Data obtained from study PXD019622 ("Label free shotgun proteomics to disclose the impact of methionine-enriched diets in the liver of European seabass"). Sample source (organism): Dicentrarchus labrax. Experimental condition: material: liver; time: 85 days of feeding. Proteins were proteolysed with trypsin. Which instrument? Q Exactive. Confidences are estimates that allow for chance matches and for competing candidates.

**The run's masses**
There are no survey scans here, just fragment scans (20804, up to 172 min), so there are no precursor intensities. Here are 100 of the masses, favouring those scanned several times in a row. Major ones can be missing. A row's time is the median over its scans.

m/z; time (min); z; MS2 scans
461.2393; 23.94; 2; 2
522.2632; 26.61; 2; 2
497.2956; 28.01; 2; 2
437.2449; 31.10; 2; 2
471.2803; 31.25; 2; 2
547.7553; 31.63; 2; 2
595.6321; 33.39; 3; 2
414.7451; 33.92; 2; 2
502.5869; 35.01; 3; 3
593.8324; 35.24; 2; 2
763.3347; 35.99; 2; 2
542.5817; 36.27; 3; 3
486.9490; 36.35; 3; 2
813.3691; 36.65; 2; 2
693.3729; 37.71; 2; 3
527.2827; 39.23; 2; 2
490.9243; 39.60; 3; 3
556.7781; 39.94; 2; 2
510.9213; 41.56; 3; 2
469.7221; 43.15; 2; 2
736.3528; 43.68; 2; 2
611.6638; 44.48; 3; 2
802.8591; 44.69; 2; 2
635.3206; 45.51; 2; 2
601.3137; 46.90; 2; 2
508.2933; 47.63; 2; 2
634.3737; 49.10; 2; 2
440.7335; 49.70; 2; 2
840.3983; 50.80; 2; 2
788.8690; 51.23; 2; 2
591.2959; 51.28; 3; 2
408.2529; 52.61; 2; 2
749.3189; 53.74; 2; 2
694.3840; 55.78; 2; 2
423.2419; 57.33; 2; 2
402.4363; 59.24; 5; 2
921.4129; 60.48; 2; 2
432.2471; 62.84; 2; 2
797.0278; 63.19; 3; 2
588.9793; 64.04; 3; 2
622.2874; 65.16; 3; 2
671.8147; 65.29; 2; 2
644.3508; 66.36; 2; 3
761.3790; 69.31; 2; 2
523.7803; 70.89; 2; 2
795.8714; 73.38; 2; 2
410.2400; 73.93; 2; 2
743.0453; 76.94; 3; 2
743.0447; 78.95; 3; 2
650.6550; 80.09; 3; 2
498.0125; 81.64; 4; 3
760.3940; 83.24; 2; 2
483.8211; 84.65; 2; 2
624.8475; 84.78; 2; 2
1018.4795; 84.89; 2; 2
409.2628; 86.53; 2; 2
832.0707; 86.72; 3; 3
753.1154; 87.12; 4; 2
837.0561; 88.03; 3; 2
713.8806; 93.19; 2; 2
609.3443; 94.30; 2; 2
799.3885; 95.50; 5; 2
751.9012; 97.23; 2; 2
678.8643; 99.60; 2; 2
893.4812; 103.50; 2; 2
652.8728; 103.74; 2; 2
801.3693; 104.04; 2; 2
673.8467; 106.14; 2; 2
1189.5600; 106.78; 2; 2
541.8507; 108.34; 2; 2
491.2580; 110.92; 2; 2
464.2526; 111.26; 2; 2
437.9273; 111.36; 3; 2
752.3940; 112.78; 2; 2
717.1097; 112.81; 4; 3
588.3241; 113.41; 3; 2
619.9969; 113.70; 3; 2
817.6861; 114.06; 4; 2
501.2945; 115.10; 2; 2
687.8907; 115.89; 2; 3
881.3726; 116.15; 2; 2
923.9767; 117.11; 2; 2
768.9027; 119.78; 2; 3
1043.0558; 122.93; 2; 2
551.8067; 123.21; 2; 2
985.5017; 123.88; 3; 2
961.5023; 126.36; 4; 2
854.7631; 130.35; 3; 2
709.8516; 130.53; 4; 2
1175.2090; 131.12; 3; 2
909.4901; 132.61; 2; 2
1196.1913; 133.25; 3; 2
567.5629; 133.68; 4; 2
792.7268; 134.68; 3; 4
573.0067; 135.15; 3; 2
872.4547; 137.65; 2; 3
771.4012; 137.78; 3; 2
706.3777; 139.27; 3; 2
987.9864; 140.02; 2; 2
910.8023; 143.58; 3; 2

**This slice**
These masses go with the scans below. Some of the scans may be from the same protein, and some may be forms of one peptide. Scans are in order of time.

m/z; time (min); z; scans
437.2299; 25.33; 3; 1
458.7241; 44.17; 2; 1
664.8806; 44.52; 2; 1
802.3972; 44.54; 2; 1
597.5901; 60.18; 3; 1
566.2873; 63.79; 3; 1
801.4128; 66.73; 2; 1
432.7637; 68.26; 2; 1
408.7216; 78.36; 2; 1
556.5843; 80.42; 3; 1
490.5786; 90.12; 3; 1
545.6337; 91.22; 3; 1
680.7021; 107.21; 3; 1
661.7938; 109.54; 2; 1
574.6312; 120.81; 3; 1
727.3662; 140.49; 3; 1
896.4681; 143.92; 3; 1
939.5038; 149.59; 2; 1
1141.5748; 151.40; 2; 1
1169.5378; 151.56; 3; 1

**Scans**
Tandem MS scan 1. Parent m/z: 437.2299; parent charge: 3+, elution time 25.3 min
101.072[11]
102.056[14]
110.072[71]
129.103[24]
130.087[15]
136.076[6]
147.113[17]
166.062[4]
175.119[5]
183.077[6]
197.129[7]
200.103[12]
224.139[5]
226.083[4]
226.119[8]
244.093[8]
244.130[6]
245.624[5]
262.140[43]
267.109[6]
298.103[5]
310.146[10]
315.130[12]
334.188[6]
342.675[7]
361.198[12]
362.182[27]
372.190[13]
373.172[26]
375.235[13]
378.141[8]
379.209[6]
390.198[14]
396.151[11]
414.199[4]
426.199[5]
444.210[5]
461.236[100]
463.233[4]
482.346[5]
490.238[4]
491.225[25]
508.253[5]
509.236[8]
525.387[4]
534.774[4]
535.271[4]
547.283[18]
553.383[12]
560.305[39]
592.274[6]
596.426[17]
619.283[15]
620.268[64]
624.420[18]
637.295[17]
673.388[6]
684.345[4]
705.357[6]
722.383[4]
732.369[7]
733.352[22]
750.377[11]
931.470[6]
Ranked matches:
1. QLHEELVAQDK - 99%
Protein: Carnitine O-palmitoyltransferase 2, mitochondrial (cpt2, A0A8C4GJM7)
Peak identities: 101.072: a1; 102.056: immonium E; 110.072: immonium H; 129.103: y1-H2O; 130.087: y1-NH3; 147.113: y1; 200.103: int AQ; 224.139: b2-H2O; 244.093: int QD; 244.130: y2-H2O; 245.624: b4-H2O(2+); 262.140: y2; 267.109: int HE; 310.146: b5-H2O(2+); 315.130: int AQD; 361.198: b3-H2O; 362.182: b3-NH3; 372.190: y3-H2O; 373.172: y3-NH3; 378.141: int HEE-H2O; 379.209: b3; 390.198: y3; 396.151: int HEE; 414.199: int VAQD; 444.210: y4-NH3; 461.236: y4; 490.238: b4-H2O; 491.225: b4-NH3; 508.253: b4; 509.236: int LHEE; 534.774: y9(2+); 535.271: y9(2+) M+1; 560.305: y5; 619.283: b5-H2O; 620.268: b5-NH3; 637.295: b5; 673.388: y6; 722.383: a6; 732.369: b6-H2O; 733.352: b6-NH3; 750.377: b6; 931.470: y8

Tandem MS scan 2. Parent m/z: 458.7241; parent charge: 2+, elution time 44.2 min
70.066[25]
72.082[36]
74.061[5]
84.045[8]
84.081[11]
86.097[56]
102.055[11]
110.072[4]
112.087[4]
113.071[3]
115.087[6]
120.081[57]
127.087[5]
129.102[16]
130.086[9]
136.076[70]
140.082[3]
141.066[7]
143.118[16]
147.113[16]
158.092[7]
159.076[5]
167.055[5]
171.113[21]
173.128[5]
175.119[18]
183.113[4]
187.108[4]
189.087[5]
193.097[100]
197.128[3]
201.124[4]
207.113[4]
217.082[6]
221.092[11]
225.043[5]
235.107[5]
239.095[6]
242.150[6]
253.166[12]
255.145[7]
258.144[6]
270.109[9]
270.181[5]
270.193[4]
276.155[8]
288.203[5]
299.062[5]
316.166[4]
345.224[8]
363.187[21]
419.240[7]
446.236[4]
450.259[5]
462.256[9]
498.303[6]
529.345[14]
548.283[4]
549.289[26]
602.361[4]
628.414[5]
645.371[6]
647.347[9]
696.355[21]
Ranked matches:
1. GYFSVSEK - 99%
Protein: Protein flightless-1 homolog (flii, A0A8C4DQI9)
Peak identities: 72.082: immonium V; 84.045: immonium E-H2O; 84.081: immonium K-NH3; 102.055: immonium E; 120.081: immonium F; 129.102: y1-H2O; 130.086: y1-NH3; 136.076: immonium Y; 147.113: y1; 187.108: int SV; 189.087: int SE-CO; 193.097: a2; 207.113: int FS-CO; 217.082: int SE; 221.092: b2; 235.107: int FS; 258.144: y2-H2O; 276.155: y2; 363.187: y3; 462.256: y4; 549.289: y5; 696.355: y6

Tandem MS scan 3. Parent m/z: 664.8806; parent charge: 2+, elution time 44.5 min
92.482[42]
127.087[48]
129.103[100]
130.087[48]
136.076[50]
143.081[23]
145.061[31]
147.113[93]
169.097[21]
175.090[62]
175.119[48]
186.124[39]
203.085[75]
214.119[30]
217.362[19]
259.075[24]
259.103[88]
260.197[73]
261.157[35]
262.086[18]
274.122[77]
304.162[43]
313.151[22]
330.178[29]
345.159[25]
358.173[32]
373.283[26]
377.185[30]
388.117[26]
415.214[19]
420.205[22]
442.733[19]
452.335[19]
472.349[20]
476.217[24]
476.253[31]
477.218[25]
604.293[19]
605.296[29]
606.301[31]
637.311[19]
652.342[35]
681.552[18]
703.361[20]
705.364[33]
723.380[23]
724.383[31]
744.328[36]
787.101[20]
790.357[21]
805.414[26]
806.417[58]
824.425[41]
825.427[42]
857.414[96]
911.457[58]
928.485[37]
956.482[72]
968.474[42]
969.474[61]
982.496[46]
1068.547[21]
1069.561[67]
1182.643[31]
Ranked matches:
1. NREQESIVLLK - 99%
Protein: Intersectin-1 (itsn1, A0A8C4GZX9)
Peak identities: 129.103: y1-H2O; 130.087: y1-NH3; 147.113: y1; 260.197: y2; 373.283: y3; 420.205: b7-H2O(2+); 472.349: y4; 744.328: b6; 857.414: b7; 928.485: a8; 956.482: b8; 1069.561: b9; 1182.643: b10

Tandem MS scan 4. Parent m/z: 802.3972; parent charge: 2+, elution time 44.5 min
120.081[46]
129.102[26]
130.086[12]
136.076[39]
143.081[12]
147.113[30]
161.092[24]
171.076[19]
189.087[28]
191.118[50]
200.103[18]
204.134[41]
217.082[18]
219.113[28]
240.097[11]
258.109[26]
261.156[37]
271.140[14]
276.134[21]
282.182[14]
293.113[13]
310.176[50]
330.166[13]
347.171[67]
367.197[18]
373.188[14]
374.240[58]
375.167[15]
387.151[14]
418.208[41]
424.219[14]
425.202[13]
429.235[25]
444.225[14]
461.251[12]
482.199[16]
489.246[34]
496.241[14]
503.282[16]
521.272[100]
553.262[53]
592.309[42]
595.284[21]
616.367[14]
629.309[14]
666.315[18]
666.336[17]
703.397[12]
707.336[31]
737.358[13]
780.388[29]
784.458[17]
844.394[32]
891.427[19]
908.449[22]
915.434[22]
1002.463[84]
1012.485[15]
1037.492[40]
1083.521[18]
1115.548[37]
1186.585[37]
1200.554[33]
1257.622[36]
Ranked matches:
1. AFQAAISAHDAPGYGK - 99%
Protein: Nipsnap homolog 3A (NIPSNAP3B, A0A8P4KEW4)
Peak identities: 120.081: immonium F; 129.102: y1-H2O; 130.086: y1-NH3; 136.076: immonium Y; 143.081: int AA; 147.113: y1; 191.118: a2; 200.103: int QA; 204.134: y2; 219.113: b2; 271.140: int QAA; 276.134: int FQ; 347.171: b3; 367.197: y3; 375.167: int PGYG; 418.208: b4; 424.219: y4; 461.251: a5; 489.246: b5; 521.272: y5; 592.309: y6; 629.309: y13(2+); 707.336: y7; 844.394: y8; 915.434: y9; 1002.463: y10; 1012.485: b10; 1083.521: b11; 1115.548: y11; 1186.585: y12; 1257.622: y13
Likely also present: TSSEYEQNLGADYK, 2+, precursor 802.86. Ions: 189.087: b2; 310.176: y2; 425.202: y3; 496.241: y4; 553.262: y5; 780.388: y7; 908.449: y8; 1037.492: y9; 1200.554: y10

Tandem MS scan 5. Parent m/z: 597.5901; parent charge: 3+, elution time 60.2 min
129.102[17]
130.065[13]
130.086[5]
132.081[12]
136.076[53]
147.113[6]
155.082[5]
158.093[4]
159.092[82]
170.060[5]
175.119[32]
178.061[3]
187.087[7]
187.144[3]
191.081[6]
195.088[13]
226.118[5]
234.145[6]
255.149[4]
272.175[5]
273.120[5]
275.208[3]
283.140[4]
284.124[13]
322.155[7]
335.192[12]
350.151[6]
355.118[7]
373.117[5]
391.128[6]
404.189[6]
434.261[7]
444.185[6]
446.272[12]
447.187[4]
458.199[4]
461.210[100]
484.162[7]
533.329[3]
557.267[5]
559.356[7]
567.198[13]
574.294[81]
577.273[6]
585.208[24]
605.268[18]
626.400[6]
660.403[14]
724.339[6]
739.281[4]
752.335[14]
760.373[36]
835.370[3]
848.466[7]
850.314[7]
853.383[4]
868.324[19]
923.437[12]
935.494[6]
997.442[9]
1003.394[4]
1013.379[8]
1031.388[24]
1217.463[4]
Ranked matches:
1. GHC(cam)ETPGEYWLGNDR - 99%
Protein: Fibrinogen beta chain (fgb, A0A8C4DSN1)
Peak identities: 136.076: immonium Y; 155.082: int PG; 158.093: y1-NH3; 159.092: immonium W; 175.119: y1; 178.061: b3(2+); 195.088: b2; 273.120: y2-NH3; 284.124: int PGE; 322.155: int YW-CO; 350.151: int YW; 355.118: b3; 373.117: int C(cam)ET-H2O; 391.128: int C(cam)ET; 404.189: y3; 444.185: y4-NH3; 447.187: int PGEY; 461.210: y4; 484.162: b4; 557.267: y5-NH3; 567.198: b5-H2O; 574.294: y5; 585.208: b5; 739.281: b7; 760.373: y6; 850.314: b8-H2O; 868.324: b8; 923.437: y7; 1003.394: a9; 1013.379: b9-H2O; 1031.388: b9; 1217.463: b10
Likely also present: DREGFFTSGMTLGNKK, 3+, precursor 596.63. Ions: 147.113: y1; 275.208: y2; 446.272: y4; 458.199: b4; 559.356: y5; 605.268: b5; 660.403: y6; 752.335: b6; 848.466: y8; 853.383: b7; 935.494: y9; 997.442: b9

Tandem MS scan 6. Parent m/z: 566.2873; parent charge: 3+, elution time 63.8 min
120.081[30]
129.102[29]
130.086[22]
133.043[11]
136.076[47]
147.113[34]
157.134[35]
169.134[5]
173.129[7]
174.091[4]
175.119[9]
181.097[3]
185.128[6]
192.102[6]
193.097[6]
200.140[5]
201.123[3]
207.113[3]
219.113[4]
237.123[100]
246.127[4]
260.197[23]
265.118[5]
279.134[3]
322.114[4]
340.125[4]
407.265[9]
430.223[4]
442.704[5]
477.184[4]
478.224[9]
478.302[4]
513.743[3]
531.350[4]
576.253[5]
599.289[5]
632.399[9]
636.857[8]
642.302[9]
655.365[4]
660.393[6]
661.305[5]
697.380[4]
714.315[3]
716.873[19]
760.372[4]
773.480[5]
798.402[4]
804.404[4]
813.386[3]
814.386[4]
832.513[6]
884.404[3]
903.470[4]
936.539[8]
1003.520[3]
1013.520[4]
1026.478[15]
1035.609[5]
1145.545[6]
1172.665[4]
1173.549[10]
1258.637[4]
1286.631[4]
Ranked matches:
1. TYC(cam)IRPDQNAAFLK - 99%
Protein: Nipsnap homolog 3A (NIPSNAP3B, A0A8P4KEW4)
Peak identities: 120.081: immonium F; 129.102: y1-H2O; 130.086: y1-NH3; 133.043: immonium C(cam); 136.076: immonium Y; 147.113: y1; 219.113: int AF; 237.123: a2; 260.197: y2; 265.118: b2; 407.265: y3; 430.223: int C(cam)IR; 478.302: y4; 636.857: y11(2+); 716.873: y12(2+); 798.402: y13(2+); 1003.520: y9

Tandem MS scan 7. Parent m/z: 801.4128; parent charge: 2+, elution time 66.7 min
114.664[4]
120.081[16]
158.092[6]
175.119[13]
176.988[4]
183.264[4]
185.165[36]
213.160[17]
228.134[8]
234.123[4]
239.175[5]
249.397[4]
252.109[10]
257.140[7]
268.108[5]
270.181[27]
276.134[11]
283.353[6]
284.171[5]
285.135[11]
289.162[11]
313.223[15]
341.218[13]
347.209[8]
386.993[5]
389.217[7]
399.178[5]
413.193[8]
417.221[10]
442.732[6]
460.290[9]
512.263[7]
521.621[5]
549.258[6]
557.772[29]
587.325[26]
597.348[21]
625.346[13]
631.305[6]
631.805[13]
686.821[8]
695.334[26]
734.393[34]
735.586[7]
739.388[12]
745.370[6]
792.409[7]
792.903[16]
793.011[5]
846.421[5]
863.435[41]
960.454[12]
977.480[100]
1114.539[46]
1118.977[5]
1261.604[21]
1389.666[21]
Ranked matches:
1. LVGAFHNEFGLQNR - 99%
Protein: Nipsnap homolog 3A (NIPSNAP3B, A0A8P4KEW4)
Peak identities: 120.081: immonium F; 158.092: y1-NH3; 175.119: y1; 185.165: a2; 213.160: b2; 228.134: int VGA; 252.109: int HN; 257.140: int FH-CO; 270.181: b3; 276.134: int GAF; 285.135: int FH; 289.162: y2; 313.223: a4; 341.218: b4; 399.178: int FHN; 413.193: int GAFH; 417.221: y3; 549.258: y9-NH3(2+); 557.772: y9(2+); 587.325: y5; 597.348: a6; 625.346: b6; 631.305: y10(2+); 686.821: y12-NH3(2+); 695.334: y12(2+); 734.393: y6; 739.388: b7; 792.409: parent-H2O(2+); 792.903: parent-NH3(2+); 863.435: y7; 960.454: y8-NH3; 977.480: y8; 1114.539: y9; 1261.604: y10; 1389.666: y12

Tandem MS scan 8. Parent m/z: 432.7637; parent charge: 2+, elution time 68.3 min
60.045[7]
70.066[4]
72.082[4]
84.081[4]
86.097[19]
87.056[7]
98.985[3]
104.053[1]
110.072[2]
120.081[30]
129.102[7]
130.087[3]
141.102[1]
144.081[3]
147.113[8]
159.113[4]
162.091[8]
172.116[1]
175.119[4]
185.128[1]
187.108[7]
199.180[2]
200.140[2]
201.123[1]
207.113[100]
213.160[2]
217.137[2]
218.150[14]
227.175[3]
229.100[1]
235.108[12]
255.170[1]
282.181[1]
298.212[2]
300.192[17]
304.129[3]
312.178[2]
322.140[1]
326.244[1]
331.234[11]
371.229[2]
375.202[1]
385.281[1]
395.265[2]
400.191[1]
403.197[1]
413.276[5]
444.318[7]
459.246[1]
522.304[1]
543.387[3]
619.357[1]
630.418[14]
Ranked matches:
1. SFSVILAK - 99%
Protein: Carnitine O-palmitoyltransferase 2, mitochondrial (cpt2, A0A8C4GJM7)
Peak identities: 60.045: a1; 72.082: immonium V; 84.081: immonium K-NH3; 86.097: immonium L/I; 120.081: immonium F; 129.102: y1-H2O; 130.087: y1-NH3; 147.113: y1; 159.113: int SV-CO; 185.128: int LA; 187.108: int SV; 199.180: int IL-CO; 200.140: y2-H2O; 201.123: y2-NH3; 207.113: a2; 213.160: int VI; 218.150: y2; 227.175: int IL; 235.108: b2; 282.181: int SVI-H2O; 298.212: int ILA; 300.192: int SVI; 304.129: b3-H2O; 322.140: b3; 326.244: int VIL; 331.234: y3; 403.197: b4-H2O; 413.276: int SVIL; 444.318: y4; 543.387: y5; 630.418: y6

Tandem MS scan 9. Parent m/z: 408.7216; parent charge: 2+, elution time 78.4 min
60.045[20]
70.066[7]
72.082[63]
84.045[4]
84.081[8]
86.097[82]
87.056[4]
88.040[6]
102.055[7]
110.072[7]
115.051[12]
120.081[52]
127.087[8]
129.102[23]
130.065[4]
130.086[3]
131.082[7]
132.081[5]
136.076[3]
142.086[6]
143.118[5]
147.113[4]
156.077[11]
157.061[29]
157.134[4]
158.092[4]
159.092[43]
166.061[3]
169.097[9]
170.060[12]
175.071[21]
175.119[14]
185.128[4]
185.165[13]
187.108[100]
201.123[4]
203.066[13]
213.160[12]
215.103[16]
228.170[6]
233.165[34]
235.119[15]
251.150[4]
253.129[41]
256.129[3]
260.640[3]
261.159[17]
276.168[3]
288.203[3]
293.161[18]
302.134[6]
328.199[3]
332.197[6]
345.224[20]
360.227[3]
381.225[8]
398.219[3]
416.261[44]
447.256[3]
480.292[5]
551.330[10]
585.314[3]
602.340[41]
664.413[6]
Ranked matches:
1. DVWAGLR - 99%
Protein: Carnitine O-palmitoyltransferase 2, mitochondrial (cpt2, A0A8C4GJM7)
Peak identities: 72.082: immonium V; 86.097: immonium L/I; 88.040: a1; 158.092: y1-NH3; 159.092: immonium W; 175.119: y1; 187.108: a2; 215.103: b2; 288.203: y2; 293.161: y5-NH3(2+); 328.199: y3-NH3; 345.224: y3; 416.261: y4; 585.314: y5-NH3; 602.340: y5

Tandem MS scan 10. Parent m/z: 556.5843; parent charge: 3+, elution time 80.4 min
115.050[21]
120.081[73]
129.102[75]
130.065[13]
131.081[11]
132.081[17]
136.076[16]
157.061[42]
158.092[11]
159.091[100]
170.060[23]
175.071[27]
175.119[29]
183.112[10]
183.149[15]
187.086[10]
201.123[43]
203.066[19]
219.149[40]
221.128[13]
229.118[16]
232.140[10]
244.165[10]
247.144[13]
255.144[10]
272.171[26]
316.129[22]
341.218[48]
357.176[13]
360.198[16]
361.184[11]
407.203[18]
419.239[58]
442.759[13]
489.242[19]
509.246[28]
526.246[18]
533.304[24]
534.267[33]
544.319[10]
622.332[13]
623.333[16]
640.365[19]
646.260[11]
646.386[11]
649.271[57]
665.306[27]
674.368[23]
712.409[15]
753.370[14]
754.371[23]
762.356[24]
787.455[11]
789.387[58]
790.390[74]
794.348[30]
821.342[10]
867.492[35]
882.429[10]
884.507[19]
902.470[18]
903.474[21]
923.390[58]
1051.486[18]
Ranked matches:
1. SDWEVKEEMDFPR - 99%
Protein: Eukaryotic translation initiation factor 3 subunit D (EIF3D, A0A8P4KGR0)
Peak identities: 120.081: immonium F; 158.092: y1-NH3; 159.091: immonium W; 175.071: a2; 175.119: y1; 203.066: b2; 255.144: y2-NH3; 272.171: y2; 419.239: y3; 526.246: y8(2+); 534.267: y4; 665.306: y5; 794.348: y6; 923.390: y7; 1051.486: y8

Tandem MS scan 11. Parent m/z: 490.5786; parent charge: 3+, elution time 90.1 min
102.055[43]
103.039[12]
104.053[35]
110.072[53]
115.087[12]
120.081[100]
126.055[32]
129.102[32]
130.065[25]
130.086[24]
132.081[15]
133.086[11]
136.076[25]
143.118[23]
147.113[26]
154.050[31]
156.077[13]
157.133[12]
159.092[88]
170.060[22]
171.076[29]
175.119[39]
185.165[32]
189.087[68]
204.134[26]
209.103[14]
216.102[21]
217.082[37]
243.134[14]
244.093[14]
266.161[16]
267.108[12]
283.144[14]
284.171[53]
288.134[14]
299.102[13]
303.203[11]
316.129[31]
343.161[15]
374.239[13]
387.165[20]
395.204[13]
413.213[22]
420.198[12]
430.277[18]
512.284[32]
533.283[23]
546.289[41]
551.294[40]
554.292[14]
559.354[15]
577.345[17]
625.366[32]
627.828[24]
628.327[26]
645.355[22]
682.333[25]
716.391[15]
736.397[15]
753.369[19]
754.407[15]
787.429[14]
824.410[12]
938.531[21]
Ranked matches:
1. SEWEALEIVEHK - 99%
Protein: ER membrane protein complex subunit 3 (LOC127377869, A0A8P4KSI0)
Peak identities: 102.055: immonium E; 110.072: immonium H; 129.102: y1-H2O; 130.086: y1-NH3; 147.113: y1; 159.092: immonium W; 189.087: a2; 217.082: b2; 266.161: y2-H2O; 284.171: y2; 387.165: int WEA; 395.204: y3-H2O; 413.213: y3; 512.284: y4; 625.366: y5; 736.397: y6-H2O; 754.407: y6; 938.531: y8
Likely also present: AHGATIMAAVGDAVGK, 3+, precursor 490.26. Ions: 204.134: y2; 209.103: b2; 303.203: y3; 374.239: y4; 546.289: y6; 551.294: b6; 645.355: y7; 682.333: b7; 716.391: y8; 753.369: b8; 787.429: y9; 824.410: b9

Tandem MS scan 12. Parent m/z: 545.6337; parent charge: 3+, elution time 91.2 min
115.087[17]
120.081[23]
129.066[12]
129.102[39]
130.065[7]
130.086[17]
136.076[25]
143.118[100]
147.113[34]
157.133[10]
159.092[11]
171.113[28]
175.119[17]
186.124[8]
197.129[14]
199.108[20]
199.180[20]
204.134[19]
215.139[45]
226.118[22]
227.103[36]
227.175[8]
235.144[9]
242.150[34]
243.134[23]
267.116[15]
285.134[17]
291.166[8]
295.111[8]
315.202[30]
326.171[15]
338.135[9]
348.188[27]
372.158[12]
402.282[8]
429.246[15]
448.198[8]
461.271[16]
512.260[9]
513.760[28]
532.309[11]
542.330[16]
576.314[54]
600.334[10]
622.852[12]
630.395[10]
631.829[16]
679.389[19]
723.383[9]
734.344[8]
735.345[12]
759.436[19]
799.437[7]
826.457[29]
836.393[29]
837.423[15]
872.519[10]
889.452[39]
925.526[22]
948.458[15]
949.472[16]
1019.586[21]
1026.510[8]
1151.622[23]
Ranked matches:
1. AGILEPEVFHLNPAK - 99%
Protein: Carnitine O-palmitoyltransferase 2, mitochondrial (cpt2, A0A8C4GJM7)
Peak identities: 120.081: immonium F; 129.066: b2; 129.102: y1-H2O; 130.086: y1-NH3; 147.113: y1; 242.150: b3; 315.202: y3; 326.171: int PEV; 429.246: y4; 512.260: int FHLN; 542.330: y5; 576.314: y10(2+); 631.829: y11-H2O(2+); 679.389: y6; 723.383: int PEVFHL; 826.457: y7; 925.526: y8; 1151.622: y10

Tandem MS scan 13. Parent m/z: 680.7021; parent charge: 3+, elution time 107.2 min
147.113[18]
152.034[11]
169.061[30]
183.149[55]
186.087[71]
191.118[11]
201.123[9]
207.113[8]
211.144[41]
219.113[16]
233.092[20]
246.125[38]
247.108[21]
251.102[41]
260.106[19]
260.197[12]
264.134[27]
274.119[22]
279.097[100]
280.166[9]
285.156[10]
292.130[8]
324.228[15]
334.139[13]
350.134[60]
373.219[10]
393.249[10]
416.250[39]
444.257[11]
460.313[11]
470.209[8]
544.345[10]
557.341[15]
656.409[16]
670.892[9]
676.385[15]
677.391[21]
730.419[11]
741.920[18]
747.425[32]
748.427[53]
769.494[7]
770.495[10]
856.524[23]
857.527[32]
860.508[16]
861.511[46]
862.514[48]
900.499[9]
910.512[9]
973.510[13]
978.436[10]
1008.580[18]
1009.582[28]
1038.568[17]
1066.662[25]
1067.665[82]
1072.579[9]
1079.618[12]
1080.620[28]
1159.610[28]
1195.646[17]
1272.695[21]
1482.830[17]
Ranked matches:
1. GQVC(cam)LPIISVENWKPATK - 99%
Protein: E2 ubiquitin-conjugating enzyme (A0A8C4E804)
Peak identities: 147.113: y1; 169.061: b2-NH3; 186.087: b2; 285.156: b3; 416.250: y4; 544.345: y5; 730.419: y6; 741.920: y13(2+); 973.510: y8; 1072.579: y9; 1159.610: y10; 1272.695: y11; 1482.830: y13

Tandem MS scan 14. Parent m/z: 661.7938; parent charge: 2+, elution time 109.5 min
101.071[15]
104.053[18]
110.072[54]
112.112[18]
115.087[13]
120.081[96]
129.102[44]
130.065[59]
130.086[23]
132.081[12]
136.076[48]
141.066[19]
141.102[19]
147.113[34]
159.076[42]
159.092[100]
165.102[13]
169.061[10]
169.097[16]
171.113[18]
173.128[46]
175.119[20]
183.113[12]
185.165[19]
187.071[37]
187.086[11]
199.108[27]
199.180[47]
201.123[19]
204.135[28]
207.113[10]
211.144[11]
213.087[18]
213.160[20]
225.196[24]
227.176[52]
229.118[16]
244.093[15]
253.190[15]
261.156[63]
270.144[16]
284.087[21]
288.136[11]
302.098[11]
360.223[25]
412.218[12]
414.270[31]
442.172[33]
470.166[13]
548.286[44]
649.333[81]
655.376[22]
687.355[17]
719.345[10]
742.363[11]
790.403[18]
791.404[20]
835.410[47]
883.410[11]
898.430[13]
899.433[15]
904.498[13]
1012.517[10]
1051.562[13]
Ranked matches:
1. EGDWWTGMVGGK - 99%
Protein: Intersectin-1 (itsn1, A0A8C4GZX9)
Peak identities: 104.053: immonium M; 129.102: y1-H2O; 130.086: y1-NH3; 147.113: y1; 159.076: a2; 159.092: immonium W; 169.061: b2-H2O; 187.071: b2; 204.135: y2; 261.156: y3; 284.087: b3-H2O; 288.136: int GMV; 302.098: b3; 360.223: y4; 470.166: b4-H2O; 548.286: y6; 649.333: y7; 835.410: y8

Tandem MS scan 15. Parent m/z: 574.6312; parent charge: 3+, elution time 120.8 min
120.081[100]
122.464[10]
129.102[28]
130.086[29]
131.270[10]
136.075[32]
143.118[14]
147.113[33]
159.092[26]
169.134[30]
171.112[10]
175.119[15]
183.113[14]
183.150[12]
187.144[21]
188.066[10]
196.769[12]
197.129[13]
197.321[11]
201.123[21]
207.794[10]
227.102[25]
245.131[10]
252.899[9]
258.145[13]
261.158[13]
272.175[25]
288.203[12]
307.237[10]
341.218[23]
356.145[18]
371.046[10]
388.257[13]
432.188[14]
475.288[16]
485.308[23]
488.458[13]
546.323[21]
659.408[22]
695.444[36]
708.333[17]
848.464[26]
Ranked matches:
1. TGLC(cam)YLPEELASLQK - 99%
Protein: Protein flightless-1 homolog (flii, A0A8C4DQI9)
Peak identities: 129.102: y1-H2O; 130.086: y1-NH3; 136.075: immonium Y; 147.113: y1; 258.145: y2-NH3; 356.145: int PEE; 388.257: y3; 432.188: b4; 475.288: y4; 546.323: y5; 659.408: y6; 708.333: b6

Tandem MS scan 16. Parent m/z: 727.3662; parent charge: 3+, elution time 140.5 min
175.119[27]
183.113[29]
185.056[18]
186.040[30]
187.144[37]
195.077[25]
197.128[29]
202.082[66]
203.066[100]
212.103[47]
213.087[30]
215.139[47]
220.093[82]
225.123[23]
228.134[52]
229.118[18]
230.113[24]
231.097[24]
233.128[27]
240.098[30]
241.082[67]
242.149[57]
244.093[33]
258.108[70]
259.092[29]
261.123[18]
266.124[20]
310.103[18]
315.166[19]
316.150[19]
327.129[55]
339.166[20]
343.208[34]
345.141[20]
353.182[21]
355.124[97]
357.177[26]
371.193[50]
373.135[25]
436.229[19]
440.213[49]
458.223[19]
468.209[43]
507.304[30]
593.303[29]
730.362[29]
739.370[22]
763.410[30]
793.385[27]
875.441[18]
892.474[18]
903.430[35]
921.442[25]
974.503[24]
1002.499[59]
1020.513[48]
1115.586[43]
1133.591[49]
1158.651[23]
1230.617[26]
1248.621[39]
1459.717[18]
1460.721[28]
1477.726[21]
Ranked matches:
1. EENLGIHQVLDQTLQELNS - 99%
Protein: a variant or close relative of Tropomyosin 4 (TPM4, A0A8P4K731)
Peak identities: 187.144: int TL-CO; 197.128: int TL-H2O; 202.082: y2-H2O; 203.066: y2-NH3; 212.103: int QT-H2O; 215.139: int TL; 220.093: y2; 228.134: int NL; 229.118: int LD; 230.113: int QT; 231.097: a2; 240.098: int QE-H2O; 241.082: b2-H2O; 242.149: int LQ; 244.093: int EN; 258.108: int QE; 259.092: b2; 266.124: int HQ; 315.166: y3-H2O; 316.150: y3-NH3; 339.166: int ENL-H2O; 345.141: a3; 353.182: int LQE-H2O; 355.124: b3-H2O; 357.177: int ENL; 371.193: int LQE; 373.135: b3; 436.229: int GIHQ; 458.223: int LDQT; 468.209: b4-H2O; 730.362: b13-H2O(2+); 739.370: b13(2+); 793.385: b7; 903.430: b8-H2O; 921.442: b8; 1002.499: b9-H2O; 1020.513: b9; 1115.586: b10-H2O; 1133.591: b10; 1230.617: b11-H2O; 1248.621: b11; 1459.717: b13-H2O; 1460.721: b13-H2O M+1; 1477.726: b13

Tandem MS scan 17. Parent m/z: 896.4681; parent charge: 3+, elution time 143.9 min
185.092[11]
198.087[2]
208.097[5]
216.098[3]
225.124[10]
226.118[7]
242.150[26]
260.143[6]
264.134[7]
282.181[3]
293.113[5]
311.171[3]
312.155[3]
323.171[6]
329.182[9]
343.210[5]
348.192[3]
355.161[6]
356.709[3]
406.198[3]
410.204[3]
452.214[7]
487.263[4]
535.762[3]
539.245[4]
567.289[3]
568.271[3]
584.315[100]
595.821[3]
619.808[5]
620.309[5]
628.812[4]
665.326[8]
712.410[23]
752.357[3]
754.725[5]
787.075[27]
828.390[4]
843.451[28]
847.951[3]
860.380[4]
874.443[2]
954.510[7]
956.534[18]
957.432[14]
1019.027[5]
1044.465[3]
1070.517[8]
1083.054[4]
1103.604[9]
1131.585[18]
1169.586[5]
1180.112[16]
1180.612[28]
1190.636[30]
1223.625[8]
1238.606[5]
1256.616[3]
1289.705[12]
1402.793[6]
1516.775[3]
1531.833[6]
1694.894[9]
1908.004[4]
Ranked matches:
1. LQSPPQEGGVYELVSFLMKPGSPAR - 99%
Protein: Nipsnap homolog 3A (NIPSNAP3B, A0A8P4KEW4)
Peak identities: 185.092: int SP; 198.087: int QS-H2O; 216.098: int QS; 225.124: b2-NH3; 226.118: int PQ; 242.150: b2; 260.143: int MK; 293.113: int YE; 311.171: b3-H2O; 312.155: b3-NH3; 323.171: int PPQ; 329.182: b3; 343.210: y3; 348.192: y7-NH3(2+); 355.161: int PQE; 356.709: y7(2+); 406.198: int YEL; 410.204: int QSPP; 452.214: int PPQE; 487.263: y5; 567.289: y6-NH3; 568.271: int PQEGGV; 584.315: y6; 595.821: y11(2+); 712.410: y7; 787.075: y22(3+); 843.451: y8; 847.951: y15(2+); 954.510: y18(2+); 956.534: y9; 1019.027: y19(2+); 1083.054: y20(2+); 1103.604: y10; 1131.585: y21(2+); 1180.112: y22(2+); 1180.612: y22(2+) M+1; 1190.636: y11; 1223.625: y23(2+); 1289.705: y12; 1402.793: y13; 1531.833: y14; 1694.894: y15; 1908.004: y18

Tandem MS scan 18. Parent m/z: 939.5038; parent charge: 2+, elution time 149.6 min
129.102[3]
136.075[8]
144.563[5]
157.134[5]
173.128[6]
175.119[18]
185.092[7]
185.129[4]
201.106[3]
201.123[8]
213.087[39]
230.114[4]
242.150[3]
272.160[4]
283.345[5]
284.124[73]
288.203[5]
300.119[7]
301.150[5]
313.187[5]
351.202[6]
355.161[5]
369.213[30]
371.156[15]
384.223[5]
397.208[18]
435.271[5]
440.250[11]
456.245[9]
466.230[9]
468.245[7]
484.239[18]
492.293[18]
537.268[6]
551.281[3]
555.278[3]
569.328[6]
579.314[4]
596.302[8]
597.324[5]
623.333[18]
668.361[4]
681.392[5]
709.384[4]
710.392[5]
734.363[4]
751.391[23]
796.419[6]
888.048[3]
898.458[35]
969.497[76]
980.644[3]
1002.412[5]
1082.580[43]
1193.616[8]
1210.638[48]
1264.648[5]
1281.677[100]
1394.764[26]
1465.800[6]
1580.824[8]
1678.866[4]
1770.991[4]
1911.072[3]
Ranked matches:
1. LSPDAIAQLAFQMGFLR - 99%
Protein: Carnitine O-palmitoyltransferase 2, mitochondrial (cpt2, A0A8C4GJM7)
Peak identities: 157.134: int AI-CO; 173.128: a2; 175.119: y1; 185.092: int SP; 185.129: int AI; 201.123: b2; 213.087: int PD; 242.150: int QL; 284.124: int PDA; 288.203: y2; 300.119: int SPD; 313.187: int IAQ; 371.156: int SPDA; 384.223: int AIAQ; 397.208: int PDAI; 435.271: y3; 456.245: a5; 466.230: b5-H2O; 468.245: int PDAIA; 484.239: b5; 492.293: y4; 569.328: a6; 579.314: b6-H2O; 596.302: int PDAIAQ; 597.324: b6; 623.333: y5; 668.361: b7; 734.363: y6-NH3; 751.391: y6; 796.419: b8; 898.458: y7; 969.497: y8; 1082.580: y9; 1193.616: y10-NH3; 1210.638: y10; 1264.648: y11-NH3; 1281.677: y11; 1394.764: y12; 1465.800: y13; 1580.824: y14

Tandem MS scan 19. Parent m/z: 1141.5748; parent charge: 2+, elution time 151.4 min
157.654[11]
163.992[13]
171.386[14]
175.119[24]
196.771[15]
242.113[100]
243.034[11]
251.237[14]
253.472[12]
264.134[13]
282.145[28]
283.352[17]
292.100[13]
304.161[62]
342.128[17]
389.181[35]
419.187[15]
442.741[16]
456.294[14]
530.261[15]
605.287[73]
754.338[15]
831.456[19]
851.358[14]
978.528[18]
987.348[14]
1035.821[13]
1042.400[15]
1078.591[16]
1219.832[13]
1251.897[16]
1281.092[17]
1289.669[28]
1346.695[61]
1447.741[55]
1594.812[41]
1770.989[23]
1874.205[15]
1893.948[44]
Ranked matches:
1. (ac)-AQFPTTFTGPDVFLISVDER - 99%
Protein: Intersectin-1 (itsn1, A0A8C4GZX9)
Peak identities: 175.119: y1; 242.113: b2; 304.161: y2; 389.181: b3; 419.187: y3; 605.287: y5; 831.456: y7; 978.528: y8; 1289.669: y11; 1346.695: y12; 1447.741: y13; 1594.812: y14; 1893.948: y17

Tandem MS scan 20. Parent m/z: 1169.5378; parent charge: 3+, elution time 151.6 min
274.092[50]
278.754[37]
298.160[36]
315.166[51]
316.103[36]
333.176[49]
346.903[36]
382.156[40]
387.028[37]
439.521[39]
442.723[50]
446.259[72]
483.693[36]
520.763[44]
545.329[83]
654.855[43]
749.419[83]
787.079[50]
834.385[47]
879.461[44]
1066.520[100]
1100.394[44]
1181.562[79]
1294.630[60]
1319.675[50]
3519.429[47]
Ranked matches:
1. QPAMPLTEAEQLTEEWNEDLDGMEGFVLEGK - 60%
2. none of these - 40%
Protein: Protein flightless-1 homolog (flii, A0A8C4DQI9), if the peptide is right
Peak identities: 315.166: y3-H2O; 333.176: y3; 446.259: y4; 545.329: y5; 749.419: y7; 1066.520: y10; 1181.562: y11; 1294.630: y12

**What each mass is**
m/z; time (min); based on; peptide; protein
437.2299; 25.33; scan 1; QLHEELVAQDK; cpt2
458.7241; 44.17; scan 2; GYFSVSEK; flii
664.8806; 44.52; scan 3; NREQESIVLLK; itsn1
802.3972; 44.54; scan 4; AFQAAISAHDAPGYGK; NIPSNAP3B
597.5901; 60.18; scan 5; GHC(cam)ETPGEYWLGNDR; fgb
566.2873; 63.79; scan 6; TYC(cam)IRPDQNAAFLK; NIPSNAP3B
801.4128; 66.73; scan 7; LVGAFHNEFGLQNR; NIPSNAP3B
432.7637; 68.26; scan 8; SFSVILAK; cpt2
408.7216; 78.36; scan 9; DVWAGLR; cpt2
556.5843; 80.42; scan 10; SDWEVKEEMDFPR; EIF3D
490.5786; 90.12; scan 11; SEWEALEIVEHK; ER membrane protein complex subunit 3 (A0A8P4KSI0)
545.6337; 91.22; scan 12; AGILEPEVFHLNPAK; cpt2
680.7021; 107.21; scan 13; GQVC(cam)LPIISVENWKPATK; E2 ubiquitin-conjugating enzyme (A0A8C4E804)
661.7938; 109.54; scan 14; EGDWWTGMVGGK; itsn1
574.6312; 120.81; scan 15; TGLC(cam)YLPEELASLQK; flii
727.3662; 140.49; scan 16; EENLGIHQVLDQTLQELNS; a variant or close relative of TPM4
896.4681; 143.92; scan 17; LQSPPQEGGVYELVSFLMKPGSPAR; NIPSNAP3B
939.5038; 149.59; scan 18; LSPDAIAQLAFQMGFLR; cpt2
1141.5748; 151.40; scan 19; (ac)-AQFPTTFTGPDVFLISVDER; itsn1
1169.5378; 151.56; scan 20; QPAMPLTEAEQLTEEWNEDLDGMEGFVLEGK (uncertain); flii, if the peptide is right

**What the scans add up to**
- Scans 1, 8, 9, 12 and 18: 5 peptides of Carnitine O-palmitoyltransferase 2, mitochondrial (cpt2, A0A8C4GJM7). These scans cover residues 103-113, 177-191, 306-312, 364-371 and 470-486 of its 666 residues.
- Scans 2 and 15: 2 peptides of Protein flightless-1 homolog (flii, A0A8C4DQI9). These scans cover residues 43-57 and 1172-1179 of its 1267 residues. Scan 20 may belong here too.
- Scans 3, 14 and 19: 3 peptides of Intersectin-1 (itsn1, A0A8C4GZX9). These scans cover residues 2-21, 458-468 and 1103-1114 of its 1794 residues.
- Scans 4, 6, 7 and 17: 4 peptides of Nipsnap homolog 3A (NIPSNAP3B, A0A8P4KEW4). These scans cover residues 48-61, 143-167 and 171-200 of its 254 residues.